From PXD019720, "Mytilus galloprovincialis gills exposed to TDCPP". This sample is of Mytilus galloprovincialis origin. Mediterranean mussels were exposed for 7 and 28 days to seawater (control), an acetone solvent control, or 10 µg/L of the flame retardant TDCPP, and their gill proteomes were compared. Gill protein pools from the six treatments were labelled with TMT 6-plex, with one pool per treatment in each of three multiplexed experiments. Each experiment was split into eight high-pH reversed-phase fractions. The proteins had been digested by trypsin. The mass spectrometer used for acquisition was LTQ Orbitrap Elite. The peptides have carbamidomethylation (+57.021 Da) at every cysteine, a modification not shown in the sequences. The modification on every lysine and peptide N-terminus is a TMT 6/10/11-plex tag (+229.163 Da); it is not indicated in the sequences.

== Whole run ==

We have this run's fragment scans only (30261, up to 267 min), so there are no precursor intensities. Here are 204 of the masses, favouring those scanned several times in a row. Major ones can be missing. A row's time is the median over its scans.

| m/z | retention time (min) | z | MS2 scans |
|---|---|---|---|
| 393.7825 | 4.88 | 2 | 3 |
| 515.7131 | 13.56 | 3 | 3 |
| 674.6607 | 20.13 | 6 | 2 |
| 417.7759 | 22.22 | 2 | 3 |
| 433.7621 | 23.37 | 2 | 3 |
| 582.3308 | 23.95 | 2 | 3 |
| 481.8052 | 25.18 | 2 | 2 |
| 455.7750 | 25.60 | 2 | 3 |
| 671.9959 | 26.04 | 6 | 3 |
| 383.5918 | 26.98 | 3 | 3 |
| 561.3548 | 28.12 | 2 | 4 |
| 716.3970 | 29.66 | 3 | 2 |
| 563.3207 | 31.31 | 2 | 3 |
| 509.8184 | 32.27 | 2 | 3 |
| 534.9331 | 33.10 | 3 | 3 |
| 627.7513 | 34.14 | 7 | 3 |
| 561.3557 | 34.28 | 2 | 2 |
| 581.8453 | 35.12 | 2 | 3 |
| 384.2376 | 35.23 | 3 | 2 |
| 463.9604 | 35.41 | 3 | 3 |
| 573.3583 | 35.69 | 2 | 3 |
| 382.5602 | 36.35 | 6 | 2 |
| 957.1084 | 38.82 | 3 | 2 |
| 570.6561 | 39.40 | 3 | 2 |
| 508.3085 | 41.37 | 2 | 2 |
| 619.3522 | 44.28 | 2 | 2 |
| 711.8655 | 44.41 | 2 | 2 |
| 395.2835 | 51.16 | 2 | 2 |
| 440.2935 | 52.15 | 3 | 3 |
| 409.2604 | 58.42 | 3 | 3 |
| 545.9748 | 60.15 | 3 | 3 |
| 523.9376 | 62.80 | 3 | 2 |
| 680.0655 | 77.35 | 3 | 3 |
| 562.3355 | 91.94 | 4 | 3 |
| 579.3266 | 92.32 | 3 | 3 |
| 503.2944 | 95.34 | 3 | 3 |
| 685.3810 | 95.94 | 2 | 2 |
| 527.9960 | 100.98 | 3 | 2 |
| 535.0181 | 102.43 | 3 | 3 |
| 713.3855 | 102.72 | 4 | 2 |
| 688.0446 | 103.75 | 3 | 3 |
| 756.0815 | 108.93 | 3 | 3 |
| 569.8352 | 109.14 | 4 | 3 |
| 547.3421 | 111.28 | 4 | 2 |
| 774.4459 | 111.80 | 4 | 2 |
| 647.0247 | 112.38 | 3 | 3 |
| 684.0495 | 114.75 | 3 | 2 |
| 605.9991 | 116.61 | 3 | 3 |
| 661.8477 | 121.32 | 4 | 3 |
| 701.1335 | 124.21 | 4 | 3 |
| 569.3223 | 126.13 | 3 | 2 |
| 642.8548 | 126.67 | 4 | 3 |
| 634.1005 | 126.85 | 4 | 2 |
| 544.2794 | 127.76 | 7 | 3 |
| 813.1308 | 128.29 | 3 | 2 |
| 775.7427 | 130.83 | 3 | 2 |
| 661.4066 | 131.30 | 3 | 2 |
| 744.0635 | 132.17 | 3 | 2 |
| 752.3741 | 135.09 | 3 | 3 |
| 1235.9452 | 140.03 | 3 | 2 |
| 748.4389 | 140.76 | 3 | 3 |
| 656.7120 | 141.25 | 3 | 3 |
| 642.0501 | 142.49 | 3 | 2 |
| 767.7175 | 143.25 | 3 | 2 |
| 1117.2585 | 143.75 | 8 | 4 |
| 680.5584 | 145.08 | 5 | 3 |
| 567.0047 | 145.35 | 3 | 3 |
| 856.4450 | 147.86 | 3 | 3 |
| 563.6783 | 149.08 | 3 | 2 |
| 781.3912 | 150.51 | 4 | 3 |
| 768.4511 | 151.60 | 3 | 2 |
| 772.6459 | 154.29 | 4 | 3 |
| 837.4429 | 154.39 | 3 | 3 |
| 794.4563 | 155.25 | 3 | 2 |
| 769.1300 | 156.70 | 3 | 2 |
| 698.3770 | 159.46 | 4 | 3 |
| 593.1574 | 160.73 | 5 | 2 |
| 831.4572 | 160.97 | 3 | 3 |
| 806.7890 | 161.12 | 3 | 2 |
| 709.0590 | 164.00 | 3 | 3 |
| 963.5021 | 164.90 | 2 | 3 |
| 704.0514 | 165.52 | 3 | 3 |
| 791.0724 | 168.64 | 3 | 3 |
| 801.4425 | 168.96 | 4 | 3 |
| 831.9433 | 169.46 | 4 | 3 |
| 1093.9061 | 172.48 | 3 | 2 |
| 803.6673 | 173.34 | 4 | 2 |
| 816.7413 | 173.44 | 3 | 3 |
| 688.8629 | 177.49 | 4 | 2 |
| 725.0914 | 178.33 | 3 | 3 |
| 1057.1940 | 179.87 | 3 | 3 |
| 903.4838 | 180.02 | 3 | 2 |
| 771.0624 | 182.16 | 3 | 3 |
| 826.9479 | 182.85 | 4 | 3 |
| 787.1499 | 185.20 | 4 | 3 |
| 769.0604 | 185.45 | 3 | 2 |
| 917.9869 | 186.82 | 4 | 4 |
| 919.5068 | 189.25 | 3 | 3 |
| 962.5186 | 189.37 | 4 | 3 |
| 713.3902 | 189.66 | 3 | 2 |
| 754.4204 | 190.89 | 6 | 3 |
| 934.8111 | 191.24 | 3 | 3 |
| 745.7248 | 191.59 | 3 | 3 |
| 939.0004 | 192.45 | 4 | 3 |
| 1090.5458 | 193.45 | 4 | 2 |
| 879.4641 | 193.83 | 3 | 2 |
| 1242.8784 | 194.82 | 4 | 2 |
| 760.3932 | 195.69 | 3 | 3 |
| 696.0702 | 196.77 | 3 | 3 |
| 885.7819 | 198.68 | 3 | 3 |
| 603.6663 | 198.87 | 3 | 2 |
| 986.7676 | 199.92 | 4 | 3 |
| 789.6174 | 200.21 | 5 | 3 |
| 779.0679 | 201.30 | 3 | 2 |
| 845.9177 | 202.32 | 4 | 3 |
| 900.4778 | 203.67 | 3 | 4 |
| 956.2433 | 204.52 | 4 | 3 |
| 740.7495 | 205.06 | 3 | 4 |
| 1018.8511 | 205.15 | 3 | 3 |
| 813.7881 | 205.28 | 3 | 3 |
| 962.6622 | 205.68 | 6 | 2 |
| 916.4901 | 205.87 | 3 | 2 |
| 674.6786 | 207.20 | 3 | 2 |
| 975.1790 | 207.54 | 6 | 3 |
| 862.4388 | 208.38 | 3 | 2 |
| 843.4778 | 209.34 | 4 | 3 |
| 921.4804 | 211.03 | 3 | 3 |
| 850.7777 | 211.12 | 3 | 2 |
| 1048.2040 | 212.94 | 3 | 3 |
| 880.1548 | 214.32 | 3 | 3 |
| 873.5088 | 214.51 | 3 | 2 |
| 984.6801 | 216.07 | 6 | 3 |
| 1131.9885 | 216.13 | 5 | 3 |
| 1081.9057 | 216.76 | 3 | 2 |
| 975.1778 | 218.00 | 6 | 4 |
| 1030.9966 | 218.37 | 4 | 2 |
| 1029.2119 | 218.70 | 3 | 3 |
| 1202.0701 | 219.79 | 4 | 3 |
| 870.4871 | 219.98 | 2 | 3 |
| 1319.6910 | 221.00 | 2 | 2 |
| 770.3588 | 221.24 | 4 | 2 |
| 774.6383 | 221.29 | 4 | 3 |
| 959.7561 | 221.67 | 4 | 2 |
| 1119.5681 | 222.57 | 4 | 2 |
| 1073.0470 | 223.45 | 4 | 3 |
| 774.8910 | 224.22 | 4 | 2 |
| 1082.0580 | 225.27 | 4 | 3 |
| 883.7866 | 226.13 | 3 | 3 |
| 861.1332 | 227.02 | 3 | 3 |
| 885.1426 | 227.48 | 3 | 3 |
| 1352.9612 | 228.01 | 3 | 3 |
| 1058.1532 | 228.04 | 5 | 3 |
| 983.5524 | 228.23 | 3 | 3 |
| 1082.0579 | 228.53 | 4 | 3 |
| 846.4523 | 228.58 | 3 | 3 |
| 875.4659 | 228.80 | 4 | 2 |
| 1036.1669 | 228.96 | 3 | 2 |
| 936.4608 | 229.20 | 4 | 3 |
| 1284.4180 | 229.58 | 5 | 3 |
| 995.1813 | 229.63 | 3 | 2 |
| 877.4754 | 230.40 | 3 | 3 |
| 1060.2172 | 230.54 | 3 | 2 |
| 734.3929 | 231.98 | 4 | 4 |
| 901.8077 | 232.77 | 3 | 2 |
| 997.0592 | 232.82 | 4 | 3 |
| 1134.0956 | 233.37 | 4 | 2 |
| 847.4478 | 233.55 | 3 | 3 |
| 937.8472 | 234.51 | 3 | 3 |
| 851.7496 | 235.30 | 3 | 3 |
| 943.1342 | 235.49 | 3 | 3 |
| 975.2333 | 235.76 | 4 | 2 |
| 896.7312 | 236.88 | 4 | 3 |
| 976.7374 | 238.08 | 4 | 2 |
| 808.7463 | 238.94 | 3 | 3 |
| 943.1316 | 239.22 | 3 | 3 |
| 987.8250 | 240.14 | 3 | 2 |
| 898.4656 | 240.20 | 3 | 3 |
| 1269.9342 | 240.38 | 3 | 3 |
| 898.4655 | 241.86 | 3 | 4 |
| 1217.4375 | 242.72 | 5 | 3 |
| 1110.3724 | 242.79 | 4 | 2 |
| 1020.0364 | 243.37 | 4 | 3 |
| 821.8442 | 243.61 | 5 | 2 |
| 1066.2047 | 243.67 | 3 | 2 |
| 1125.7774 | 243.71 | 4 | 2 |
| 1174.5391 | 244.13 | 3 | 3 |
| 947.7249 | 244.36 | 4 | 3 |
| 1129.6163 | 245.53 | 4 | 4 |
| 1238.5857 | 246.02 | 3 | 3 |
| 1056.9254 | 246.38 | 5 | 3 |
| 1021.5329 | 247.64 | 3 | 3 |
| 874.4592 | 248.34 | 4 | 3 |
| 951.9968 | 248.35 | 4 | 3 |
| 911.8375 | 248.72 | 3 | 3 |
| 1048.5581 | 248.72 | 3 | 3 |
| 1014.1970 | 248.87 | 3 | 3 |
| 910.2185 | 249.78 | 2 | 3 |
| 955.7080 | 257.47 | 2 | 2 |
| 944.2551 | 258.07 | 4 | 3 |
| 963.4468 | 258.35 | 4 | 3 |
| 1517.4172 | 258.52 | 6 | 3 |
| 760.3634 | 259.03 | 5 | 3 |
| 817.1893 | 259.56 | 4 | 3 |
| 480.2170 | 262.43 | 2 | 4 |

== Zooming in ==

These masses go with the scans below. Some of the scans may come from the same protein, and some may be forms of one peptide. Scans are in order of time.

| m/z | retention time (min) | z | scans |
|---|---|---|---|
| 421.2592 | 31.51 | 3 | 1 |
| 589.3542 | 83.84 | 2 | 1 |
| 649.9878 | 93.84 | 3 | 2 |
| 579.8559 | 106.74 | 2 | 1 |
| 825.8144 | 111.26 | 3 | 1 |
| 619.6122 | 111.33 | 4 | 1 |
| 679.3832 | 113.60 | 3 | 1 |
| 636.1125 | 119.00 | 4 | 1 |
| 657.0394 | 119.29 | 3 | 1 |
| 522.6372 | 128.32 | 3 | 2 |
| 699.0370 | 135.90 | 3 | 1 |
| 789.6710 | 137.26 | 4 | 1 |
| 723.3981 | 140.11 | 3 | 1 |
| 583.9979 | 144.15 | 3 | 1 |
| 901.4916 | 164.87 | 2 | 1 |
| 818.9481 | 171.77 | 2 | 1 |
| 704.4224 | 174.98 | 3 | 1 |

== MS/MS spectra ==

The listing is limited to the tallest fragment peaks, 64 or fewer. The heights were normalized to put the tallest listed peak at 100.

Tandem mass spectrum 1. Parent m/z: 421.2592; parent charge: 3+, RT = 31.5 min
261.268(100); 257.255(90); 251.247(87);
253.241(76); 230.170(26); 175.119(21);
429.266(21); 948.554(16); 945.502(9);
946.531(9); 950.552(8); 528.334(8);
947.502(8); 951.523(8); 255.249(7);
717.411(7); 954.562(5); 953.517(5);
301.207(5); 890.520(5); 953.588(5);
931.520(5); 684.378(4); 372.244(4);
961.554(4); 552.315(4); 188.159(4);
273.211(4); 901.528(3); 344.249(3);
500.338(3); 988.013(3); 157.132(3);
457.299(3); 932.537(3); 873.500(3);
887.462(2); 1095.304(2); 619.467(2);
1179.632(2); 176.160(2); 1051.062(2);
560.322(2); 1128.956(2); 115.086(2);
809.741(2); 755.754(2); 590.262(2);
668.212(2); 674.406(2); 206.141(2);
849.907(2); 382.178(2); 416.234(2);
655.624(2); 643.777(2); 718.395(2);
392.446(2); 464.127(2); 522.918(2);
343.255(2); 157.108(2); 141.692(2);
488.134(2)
Potential peptides:
#1 AAGVSKDR - 90%
Matched peaks:
  175.119 y1
  890.520 y6
  961.554 y7
  301.207 b1
  372.244 b2
  429.266 b3
  528.334 b4
  157.108 y1-H2O
  717.411 y4-NH3
  873.500 y6-NH3
  273.211 a1
  344.249 a2
  500.338 a4
  230.170 cleaved tag

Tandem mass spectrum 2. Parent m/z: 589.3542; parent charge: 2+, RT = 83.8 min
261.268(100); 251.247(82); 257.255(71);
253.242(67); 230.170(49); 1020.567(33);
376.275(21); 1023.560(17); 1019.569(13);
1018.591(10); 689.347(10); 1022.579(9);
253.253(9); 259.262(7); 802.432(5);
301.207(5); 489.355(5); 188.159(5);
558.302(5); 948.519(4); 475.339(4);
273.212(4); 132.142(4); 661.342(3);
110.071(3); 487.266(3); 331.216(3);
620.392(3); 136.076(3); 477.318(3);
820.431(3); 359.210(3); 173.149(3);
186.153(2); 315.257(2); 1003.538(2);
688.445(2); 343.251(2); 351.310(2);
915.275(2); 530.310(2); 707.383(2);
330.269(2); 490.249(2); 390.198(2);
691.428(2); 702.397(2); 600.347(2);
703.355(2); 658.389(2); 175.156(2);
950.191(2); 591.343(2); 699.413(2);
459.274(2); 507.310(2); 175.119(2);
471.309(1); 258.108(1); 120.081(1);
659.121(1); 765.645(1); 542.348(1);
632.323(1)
Potential peptides:
#1 AGEAMLK - 50%
Matched peaks:
  376.275 y1
  489.355 y2
  620.392 y3
  691.428 y4
  301.207 b1
  487.266 b3
  558.302 b4
  689.347 b5
  802.432 b6
  273.212 a1
  459.274 a3
  530.310 a4
  230.170 cleaved tag

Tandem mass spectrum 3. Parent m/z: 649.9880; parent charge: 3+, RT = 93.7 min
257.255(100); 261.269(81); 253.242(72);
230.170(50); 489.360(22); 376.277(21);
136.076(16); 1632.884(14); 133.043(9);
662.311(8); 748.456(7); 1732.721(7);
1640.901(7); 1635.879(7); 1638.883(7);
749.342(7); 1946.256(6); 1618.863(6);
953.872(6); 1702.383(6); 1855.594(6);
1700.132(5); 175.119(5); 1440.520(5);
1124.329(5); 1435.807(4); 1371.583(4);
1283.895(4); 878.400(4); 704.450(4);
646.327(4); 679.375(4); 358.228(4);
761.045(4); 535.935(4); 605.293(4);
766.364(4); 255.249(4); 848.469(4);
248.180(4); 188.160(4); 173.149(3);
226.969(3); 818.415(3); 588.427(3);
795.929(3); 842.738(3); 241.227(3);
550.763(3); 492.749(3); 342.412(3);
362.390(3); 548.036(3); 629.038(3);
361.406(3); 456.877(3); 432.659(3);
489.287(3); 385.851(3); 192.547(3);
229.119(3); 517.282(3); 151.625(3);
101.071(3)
Potential peptides:
#1 QCSGSQCYCVLK - 90%
Matched peaks:
  376.277 y1
  489.360 y2
  588.427 y3
  748.456 y4
  358.228 b1
  605.293 b3
  662.311 b4
  749.342 b5
  101.071 imm(Q)
  133.043 imm(C(cam))
  136.076 imm(Y)
  230.170 cleaved tag

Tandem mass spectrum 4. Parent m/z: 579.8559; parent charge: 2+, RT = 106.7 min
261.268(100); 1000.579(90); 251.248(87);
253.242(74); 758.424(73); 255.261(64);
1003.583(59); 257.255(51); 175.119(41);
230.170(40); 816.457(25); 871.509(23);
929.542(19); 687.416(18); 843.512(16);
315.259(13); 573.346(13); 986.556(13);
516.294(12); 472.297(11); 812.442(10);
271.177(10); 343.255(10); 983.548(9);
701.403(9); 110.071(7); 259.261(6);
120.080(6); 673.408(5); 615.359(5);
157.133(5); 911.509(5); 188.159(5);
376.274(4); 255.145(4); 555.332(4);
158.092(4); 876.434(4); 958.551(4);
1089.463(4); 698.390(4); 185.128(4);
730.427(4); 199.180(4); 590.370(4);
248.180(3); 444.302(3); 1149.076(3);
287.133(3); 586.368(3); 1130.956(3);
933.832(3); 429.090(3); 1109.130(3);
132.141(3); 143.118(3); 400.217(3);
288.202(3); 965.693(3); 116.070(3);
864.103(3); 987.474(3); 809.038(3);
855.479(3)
Potential peptides:
#1 LETQGLLR - 99%
Matched peaks:
  175.119 y1
  288.202 y2
  586.368 y5
  687.416 y6
  816.457 y7
  343.255 b1
  472.297 b2
  573.346 b3
  701.403 b4
  758.424 b5
  871.509 b6
  158.092 y1-NH3
  271.177 y2-NH3
  400.217 y7-NH3^2
  555.332 b3-H2O
  315.259 a1
  444.302 a2
  673.408 a4
  730.427 a5
  843.512 a6
  287.133 int(TQG)
  230.170 cleaved tag

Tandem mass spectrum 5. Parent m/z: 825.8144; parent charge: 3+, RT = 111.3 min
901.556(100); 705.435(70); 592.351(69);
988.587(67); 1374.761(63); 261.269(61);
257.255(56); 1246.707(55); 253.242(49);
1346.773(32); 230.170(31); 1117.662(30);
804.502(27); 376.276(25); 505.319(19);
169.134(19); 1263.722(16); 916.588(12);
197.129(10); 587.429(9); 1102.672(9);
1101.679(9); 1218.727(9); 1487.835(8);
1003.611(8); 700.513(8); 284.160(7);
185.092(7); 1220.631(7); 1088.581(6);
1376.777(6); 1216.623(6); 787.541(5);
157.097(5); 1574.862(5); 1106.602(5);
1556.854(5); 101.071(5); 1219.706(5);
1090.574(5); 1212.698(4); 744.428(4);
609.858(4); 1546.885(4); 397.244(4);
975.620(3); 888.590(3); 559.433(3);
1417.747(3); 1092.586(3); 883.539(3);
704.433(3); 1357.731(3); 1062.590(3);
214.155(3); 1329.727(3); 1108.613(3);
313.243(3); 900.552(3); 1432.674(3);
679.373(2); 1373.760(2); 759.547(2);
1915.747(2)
Potential peptides:
#1 KLSESNEQISPVLSEK - 99%
Matched peaks:
  376.276 y1
  505.319 y2
  592.351 y3
  705.435 y4
  804.502 y5
  901.556 y6
  988.587 y7
  1101.679 y8
  587.429 b1
  700.513 b2
  787.541 b3
  916.588 b4
  1003.611 b5
  1117.662 b6
  1246.707 b7
  1374.761 b8
  1487.835 b9
  744.428 b9^2
  883.539 y6-H2O
  1212.698 y9-NH3
  1357.731 b8-NH3
  679.373 b8-NH3^2
  559.433 a1
  759.547 a3
  888.590 a4
  975.620 a5
  1346.773 a8
  157.097 int(SP-CO)
  169.134 int(PV-CO)
  185.092 int(SP)
  197.129 int(PV)
  284.160 int(SPV)
  397.244 int(ISPV)
  101.071 imm(Q)
  230.170 cleaved tag

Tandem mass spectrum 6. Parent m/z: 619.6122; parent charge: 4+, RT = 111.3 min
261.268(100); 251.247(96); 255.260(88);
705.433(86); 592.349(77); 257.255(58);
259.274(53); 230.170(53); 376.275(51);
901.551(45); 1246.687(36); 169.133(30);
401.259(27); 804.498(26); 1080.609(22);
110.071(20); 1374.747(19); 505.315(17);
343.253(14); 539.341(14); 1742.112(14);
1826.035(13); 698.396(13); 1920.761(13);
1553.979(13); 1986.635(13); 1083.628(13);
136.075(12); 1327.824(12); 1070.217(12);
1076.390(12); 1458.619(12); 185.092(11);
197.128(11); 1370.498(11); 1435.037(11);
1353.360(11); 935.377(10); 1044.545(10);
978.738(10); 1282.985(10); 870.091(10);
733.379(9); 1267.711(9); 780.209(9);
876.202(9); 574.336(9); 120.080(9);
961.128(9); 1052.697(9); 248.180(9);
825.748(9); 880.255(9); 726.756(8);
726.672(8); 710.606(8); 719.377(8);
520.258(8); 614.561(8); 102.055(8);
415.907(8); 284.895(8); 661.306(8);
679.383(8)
Same neutral mass as scan 5, in a different charge state and at about the same time. Recurring here: that scan's b7, b8, y1, y2, y3, y4, y5 and y6.
Potential peptides:
#1 KLSESNEQISPVLSEK - 95%
Matched peaks:
  376.275 y1
  505.315 y2
  592.349 y3
  705.433 y4
  804.498 y5
  901.551 y6
  1246.687 b7
  1374.747 b8
  574.336 y3-H2O
  679.383 b8-NH3^2
  102.055 imm(E)
  230.170 cleaved tag

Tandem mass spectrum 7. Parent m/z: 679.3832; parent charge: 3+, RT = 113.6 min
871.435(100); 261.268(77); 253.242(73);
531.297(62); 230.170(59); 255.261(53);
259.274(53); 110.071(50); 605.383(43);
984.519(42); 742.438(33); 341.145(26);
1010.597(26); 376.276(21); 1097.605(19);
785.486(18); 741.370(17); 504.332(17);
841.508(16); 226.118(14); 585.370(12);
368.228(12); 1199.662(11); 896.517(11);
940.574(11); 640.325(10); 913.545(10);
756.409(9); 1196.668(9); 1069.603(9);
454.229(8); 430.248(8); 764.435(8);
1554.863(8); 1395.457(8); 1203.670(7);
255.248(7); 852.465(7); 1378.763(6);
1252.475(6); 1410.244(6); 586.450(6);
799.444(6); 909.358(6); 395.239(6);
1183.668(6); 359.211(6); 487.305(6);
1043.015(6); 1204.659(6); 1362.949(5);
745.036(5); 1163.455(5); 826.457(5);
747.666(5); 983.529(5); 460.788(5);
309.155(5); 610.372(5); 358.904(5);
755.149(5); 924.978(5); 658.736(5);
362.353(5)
Potential peptides: unassigned

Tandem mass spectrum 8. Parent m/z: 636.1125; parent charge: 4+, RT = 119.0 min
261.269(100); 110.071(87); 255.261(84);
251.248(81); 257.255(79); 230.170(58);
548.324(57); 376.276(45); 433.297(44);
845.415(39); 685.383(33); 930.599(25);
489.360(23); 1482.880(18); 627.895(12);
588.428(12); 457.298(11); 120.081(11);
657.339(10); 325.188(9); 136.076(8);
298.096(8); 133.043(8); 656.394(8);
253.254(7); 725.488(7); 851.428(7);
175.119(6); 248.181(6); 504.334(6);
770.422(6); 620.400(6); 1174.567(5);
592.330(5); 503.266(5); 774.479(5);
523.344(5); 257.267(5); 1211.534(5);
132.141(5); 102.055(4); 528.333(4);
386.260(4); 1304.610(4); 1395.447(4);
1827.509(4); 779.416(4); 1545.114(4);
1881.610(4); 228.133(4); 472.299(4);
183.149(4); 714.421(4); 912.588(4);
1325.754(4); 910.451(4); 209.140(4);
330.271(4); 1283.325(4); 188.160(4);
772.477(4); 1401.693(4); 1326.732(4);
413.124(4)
Potential peptides:
#1 EKLTPLNIDTICHDGK - 99%
Matched peaks:
  376.276 y1
  433.297 y2
  548.324 y3
  685.383 y4
  845.415 y5
  1174.567 y8
  1401.693 y10
  930.599 b4
  627.895 b7^2
  1482.880 b9
  912.588 b4-H2O
  325.188 int(PLN)
  413.124 int(CHD)
  102.055 imm(E)
  110.071 imm(H)
  133.043 imm(C(cam))
  230.170 cleaved tag

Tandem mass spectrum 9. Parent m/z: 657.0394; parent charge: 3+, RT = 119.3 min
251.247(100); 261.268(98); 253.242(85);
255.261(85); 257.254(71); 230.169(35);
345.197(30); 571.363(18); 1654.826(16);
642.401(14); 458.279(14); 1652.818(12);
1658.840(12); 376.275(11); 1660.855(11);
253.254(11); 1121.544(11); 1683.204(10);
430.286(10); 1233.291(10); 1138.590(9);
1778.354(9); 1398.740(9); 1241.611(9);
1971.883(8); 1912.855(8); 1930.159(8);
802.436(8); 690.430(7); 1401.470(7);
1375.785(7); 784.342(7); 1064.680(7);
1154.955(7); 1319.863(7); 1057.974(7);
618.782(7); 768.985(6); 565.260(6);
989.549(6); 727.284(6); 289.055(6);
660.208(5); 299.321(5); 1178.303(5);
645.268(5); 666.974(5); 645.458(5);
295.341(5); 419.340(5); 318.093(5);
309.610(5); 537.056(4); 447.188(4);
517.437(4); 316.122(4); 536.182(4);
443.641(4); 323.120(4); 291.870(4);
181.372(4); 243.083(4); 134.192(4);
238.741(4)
Potential peptides:
#1 DIIACGFDKDK - 90%
Matched peaks:
  376.275 y1
  1398.740 y8
  345.197 b1
  458.279 b2
  571.363 b3
  642.401 b4
  802.436 b5
  1121.544 b8
  430.286 a2
  230.169 cleaved tag

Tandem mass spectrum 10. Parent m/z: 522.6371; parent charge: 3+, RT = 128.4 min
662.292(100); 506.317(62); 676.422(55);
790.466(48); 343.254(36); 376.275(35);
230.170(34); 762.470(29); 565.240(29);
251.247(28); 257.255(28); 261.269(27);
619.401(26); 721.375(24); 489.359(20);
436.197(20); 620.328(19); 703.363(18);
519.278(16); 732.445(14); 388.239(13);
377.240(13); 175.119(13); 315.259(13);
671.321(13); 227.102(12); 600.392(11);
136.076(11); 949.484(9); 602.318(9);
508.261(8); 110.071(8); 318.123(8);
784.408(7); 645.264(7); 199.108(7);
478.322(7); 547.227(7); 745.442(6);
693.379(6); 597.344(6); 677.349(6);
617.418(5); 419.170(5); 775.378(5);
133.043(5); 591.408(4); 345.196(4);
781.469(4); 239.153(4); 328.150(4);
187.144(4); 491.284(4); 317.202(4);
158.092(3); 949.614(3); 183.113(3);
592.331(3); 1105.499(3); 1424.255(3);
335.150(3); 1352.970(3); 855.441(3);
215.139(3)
Potential peptides:
#1 SAMTTLDQLK - 99%
Matched peaks:
  376.275 y1
  489.359 y2
  617.418 y3
  732.445 y4
  317.202 b1
  388.239 b2
  519.278 b3
  620.328 b4
  721.375 b5
  949.484 b7
  600.392 y3-NH3
  602.318 b4-H2O
  703.363 b5-H2O
  491.284 a3
  592.331 a4
  693.379 a5
  230.170 cleaved tag
Likely also present: DYYLALAHTIR (3+), giving y1 175.119, b2 508.261, y5 597.344, b3 671.321, y7 781.469, b4 784.408, b5 855.441

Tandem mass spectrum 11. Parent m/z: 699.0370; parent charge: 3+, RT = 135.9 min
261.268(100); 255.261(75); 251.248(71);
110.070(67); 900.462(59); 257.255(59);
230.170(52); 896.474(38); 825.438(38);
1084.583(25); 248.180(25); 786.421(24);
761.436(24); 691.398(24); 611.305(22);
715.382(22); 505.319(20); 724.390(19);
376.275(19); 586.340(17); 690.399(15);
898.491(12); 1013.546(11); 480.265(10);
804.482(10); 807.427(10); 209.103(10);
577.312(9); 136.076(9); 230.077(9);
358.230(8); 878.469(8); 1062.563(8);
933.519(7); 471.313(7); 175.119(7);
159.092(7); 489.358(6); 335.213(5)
Potential peptides:
#1 SYMLTAHEELWEK - 99%
Matched peaks:
  376.275 y1
  505.319 y2
  691.398 y3
  804.482 y4
  933.519 y5
  1062.563 y6
  480.265 b2
  611.305 b3
  724.390 b4
  825.438 b5
  896.474 b6
  807.427 b5-H2O
  878.469 b6-H2O
  110.070 imm(H)
  136.076 imm(Y)
  159.092 imm(W)
  230.170 cleaved tag

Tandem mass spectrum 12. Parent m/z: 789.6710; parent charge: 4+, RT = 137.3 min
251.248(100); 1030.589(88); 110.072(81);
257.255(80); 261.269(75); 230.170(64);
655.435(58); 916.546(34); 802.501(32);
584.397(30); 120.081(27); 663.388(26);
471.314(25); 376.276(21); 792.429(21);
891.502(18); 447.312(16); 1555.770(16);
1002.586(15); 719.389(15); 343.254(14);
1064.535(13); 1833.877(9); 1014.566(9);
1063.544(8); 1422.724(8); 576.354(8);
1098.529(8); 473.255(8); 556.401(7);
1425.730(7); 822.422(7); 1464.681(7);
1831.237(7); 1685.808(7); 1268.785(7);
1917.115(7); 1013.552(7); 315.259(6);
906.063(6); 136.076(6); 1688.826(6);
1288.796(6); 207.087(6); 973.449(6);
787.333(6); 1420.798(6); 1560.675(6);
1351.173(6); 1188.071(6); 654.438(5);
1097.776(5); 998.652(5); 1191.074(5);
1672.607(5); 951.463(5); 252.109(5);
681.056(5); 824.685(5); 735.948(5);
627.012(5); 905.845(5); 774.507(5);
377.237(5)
Potential peptides:
#1 LQLAFNNHFEYEKGDVESEAK - 99%
Matched peaks:
  376.276 y1
  447.312 y2
  576.354 y3
  663.388 y4
  792.429 y5
  891.502 y6
  1063.544 y8
  1420.798 y9
  343.254 b1
  471.314 b2
  584.397 b3
  655.435 b4
  802.501 b5
  916.546 b6
  1030.589 b7
  1013.552 b7-NH3
  315.259 a1
  556.401 a3
  774.507 a5
  252.109 int(NH)
  110.072 imm(H)
  120.081 imm(F)
  136.076 imm(Y)
  230.170 cleaved tag

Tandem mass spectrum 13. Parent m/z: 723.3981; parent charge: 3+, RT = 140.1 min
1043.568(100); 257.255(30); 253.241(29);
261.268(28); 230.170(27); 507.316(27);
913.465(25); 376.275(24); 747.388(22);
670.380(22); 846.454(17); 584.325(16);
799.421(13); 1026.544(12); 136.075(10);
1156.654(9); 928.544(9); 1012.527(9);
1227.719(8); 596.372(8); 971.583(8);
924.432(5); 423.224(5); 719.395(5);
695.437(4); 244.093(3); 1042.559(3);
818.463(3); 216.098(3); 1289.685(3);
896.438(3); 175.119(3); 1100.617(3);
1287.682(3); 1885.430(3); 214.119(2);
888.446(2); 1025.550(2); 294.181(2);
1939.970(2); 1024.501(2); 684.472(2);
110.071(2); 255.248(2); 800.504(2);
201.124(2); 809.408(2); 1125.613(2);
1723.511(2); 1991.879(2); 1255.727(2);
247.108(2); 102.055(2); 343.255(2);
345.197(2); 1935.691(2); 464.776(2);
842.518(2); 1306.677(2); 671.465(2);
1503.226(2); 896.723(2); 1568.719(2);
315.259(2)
Potential peptides:
#1 RLNVTDDIVNEYMK - 99%
Matched peaks:
  376.275 y1
  507.316 y2
  670.380 y3
  799.421 y4
  913.465 y5
  1012.527 y6
  1125.613 y7
  928.544 b6
  464.776 b6^2
  1043.568 b7
  1156.654 b8
  1255.727 b9
  896.438 y5-NH3
  596.372 b3-NH3
  695.437 b4-NH3
  1025.550 b7-H2O
  1026.544 b7-NH3
  888.446 b13-NH3^2
  1227.719 a9
  201.124 int(VT)
  214.119 int(NV)
  216.098 int(NE-CO)
  244.093 int(NE)
  102.055 imm(E)
  136.075 imm(Y)
  230.170 cleaved tag

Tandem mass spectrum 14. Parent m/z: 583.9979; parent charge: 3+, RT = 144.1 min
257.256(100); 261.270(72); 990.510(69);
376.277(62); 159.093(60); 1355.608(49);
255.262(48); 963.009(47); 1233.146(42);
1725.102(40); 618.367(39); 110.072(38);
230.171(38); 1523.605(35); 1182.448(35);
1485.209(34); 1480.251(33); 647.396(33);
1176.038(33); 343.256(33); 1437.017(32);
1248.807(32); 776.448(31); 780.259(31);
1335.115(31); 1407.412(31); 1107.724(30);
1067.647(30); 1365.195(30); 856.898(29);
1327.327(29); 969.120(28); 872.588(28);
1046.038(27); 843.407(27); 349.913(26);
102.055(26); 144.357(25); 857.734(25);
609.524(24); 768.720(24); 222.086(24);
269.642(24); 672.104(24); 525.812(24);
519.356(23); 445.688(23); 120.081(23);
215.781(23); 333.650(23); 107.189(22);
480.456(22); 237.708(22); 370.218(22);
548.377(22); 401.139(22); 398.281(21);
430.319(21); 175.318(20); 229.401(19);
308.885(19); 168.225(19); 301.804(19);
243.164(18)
Potential peptides:
#1 LSSTWEGIEAAK - 90%
Matched peaks:
  376.277 y1
  647.396 y4
  343.256 b1
  618.367 b4
  990.510 b7
  102.055 imm(E)
  159.093 imm(W)
  230.171 cleaved tag

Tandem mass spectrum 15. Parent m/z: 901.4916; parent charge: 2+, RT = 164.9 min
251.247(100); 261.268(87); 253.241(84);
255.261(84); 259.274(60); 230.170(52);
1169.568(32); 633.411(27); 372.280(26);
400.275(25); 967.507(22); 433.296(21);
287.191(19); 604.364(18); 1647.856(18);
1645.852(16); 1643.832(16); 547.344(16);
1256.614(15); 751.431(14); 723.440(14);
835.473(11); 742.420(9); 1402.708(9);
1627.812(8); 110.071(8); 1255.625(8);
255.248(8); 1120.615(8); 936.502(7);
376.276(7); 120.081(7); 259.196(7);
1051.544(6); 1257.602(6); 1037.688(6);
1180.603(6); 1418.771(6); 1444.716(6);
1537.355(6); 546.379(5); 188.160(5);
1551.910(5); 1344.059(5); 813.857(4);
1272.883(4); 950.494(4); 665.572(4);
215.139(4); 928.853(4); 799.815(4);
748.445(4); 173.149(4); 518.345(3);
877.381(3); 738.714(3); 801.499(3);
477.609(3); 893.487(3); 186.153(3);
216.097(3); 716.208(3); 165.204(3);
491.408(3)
Potential peptides:
#1 GIFGFTDSDSIGK - 99%
Matched peaks:
  376.276 y1
  433.296 y2
  546.379 y3
  633.411 y4
  748.445 y5
  835.473 y6
  950.494 y7
  1051.544 y8
  1255.625 y10
  1402.708 y11
  287.191 b1
  400.275 b2
  547.344 b3
  604.364 b4
  751.431 b5
  967.507 b7
  1169.568 b9
  1180.603 y9-H2O
  259.196 a1
  372.280 a2
  723.440 a5
  120.081 imm(F)
  230.170 cleaved tag

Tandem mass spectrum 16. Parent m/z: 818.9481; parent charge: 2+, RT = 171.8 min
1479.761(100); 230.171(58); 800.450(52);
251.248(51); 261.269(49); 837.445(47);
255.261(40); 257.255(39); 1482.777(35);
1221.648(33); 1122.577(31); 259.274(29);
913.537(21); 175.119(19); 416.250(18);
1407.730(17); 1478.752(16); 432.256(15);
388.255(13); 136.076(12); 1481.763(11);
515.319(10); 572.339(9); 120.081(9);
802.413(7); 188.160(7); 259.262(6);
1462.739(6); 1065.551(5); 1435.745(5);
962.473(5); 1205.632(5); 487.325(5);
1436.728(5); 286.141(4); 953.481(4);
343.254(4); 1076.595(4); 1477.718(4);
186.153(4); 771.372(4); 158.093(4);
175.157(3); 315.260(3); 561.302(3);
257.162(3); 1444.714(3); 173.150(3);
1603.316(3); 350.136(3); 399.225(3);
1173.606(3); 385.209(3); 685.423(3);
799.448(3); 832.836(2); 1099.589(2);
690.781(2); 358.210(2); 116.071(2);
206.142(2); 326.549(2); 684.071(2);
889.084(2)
Potential peptides:
#1 WVGLDLYEGTVR - 99%
Matched peaks:
  175.119 y1
  432.256 y4
  561.302 y5
  837.445 y7
  1065.551 y9
  1122.577 y10
  1221.648 y11
  416.250 b1
  515.319 b2
  572.339 b3
  685.423 b4
  800.450 b5
  913.537 b6
  1076.595 b7
  1205.632 b8
  158.093 y1-NH3
  257.162 y2-NH3
  358.210 y3-NH3
  388.255 a1
  487.325 a2
  286.141 int(GLD)
  350.136 int(YEG)
  385.209 int(VGLD)
  399.225 int(GLDL)
  136.076 imm(Y)
  230.171 cleaved tag

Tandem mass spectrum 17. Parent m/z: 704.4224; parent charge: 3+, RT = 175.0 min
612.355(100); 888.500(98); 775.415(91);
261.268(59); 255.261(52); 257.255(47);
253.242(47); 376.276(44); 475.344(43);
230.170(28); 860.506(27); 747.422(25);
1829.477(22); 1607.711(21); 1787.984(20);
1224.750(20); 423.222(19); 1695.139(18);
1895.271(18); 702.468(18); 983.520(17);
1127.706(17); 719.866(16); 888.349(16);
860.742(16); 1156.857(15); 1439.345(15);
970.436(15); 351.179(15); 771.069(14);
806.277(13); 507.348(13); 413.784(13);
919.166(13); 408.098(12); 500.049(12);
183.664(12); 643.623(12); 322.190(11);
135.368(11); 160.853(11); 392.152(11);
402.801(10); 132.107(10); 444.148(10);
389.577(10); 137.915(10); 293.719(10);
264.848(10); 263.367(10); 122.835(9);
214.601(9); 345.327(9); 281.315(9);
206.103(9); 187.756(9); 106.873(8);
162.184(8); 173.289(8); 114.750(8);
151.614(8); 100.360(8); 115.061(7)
Potential peptides:
#1 GPIDYIPPVEVQVVK - 90%
Matched peaks:
  376.276 y1
  475.344 y2
  702.468 y4
  612.355 b4
  775.415 b5
  888.500 b6
  747.422 a5
  860.506 a6
  423.222 int(PPVE)
  230.170 cleaved tag

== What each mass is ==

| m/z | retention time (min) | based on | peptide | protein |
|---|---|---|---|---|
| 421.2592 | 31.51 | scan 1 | AAGVSKDR | Transaldolase (A0A8B6FQW6) |
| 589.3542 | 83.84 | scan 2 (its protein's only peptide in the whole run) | AGEAMLK (uncertain) | ATP-dependent DNA helicase 2 subunit 2 (A0A8B6CCQ7), if the peptide is right (rests on one peptide) |
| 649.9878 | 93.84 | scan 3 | QCSGSQCYCVLK | Thyroglobulin type-1 domain-containing protein (A0A8B6C4T2) |
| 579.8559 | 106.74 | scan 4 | LETQGLLR | Major vault protein (A0A8B6H5L2) |
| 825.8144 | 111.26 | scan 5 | KLSESNEQISPVLSEK | Transaldolase (A0A8B6FQW6) |
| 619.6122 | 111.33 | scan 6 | KLSESNEQISPVLSEK | Transaldolase (A0A8B6FQW6) |
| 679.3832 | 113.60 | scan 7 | unassigned | - |
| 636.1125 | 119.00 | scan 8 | EKLTPLNIDTICHDGK | Hsp90 chaperone protein kinase-targeting subunit (A0A8B6E8R1) |
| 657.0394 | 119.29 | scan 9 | DIIACGFDKDK | Tryptophan--tRNA ligase, cytoplasmic (A0A8B6CDT5) |
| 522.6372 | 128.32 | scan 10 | SAMTTLDQLK | Transaldolase (A0A8B6FQW6) |
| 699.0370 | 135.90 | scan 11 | SYMLTAHEELWEK | Major vault protein (A0A8B6H5L2) |
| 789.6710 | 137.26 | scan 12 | LQLAFNNHFEYEKGDVESEAK | Major vault protein (A0A8B6H5L2) |
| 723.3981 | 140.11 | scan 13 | RLNVTDDIVNEYMK | Tryptophan--tRNA ligase, cytoplasmic (A0A8B6CDT5) |
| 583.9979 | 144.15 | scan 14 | LSSTWEGIEAAK | Transaldolase (A0A8B6FQW6) |
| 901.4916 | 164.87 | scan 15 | GIFGFTDSDSIGK | Tryptophan--tRNA ligase, cytoplasmic (A0A8B6CDT5) |
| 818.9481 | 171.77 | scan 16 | WVGLDLYEGTVR | T-complex protein 1 subunit alpha (A0A8B6DIG2) |
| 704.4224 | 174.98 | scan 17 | GPIDYIPPVEVQVVK | Major vault protein (A0A8B6H5L2) |

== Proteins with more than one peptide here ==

- Scans 1, 5, 6, 10 and 14: 4 peptides of Transaldolase (MGAL_10B014335, A0A8B6FQW6). These scans cover residues 9-18, 130-137, 142-153 and 261-276 of its 330 residues.
- Scans 4, 11, 12 and 17: 4 peptides of Major vault protein (MGAL_10B015705, A0A8B6H5L2). These scans cover residues 196-210, 241-253, 379-399 and 588-595 of its 684 residues.
- Scans 9, 13 and 15: 3 peptides of Tryptophan--tRNA ligase, cytoplasmic (MGAL_10B021588, A0A8B6CDT5). These scans cover residues 162-172, 206-218 and 390-403 of its 411 residues.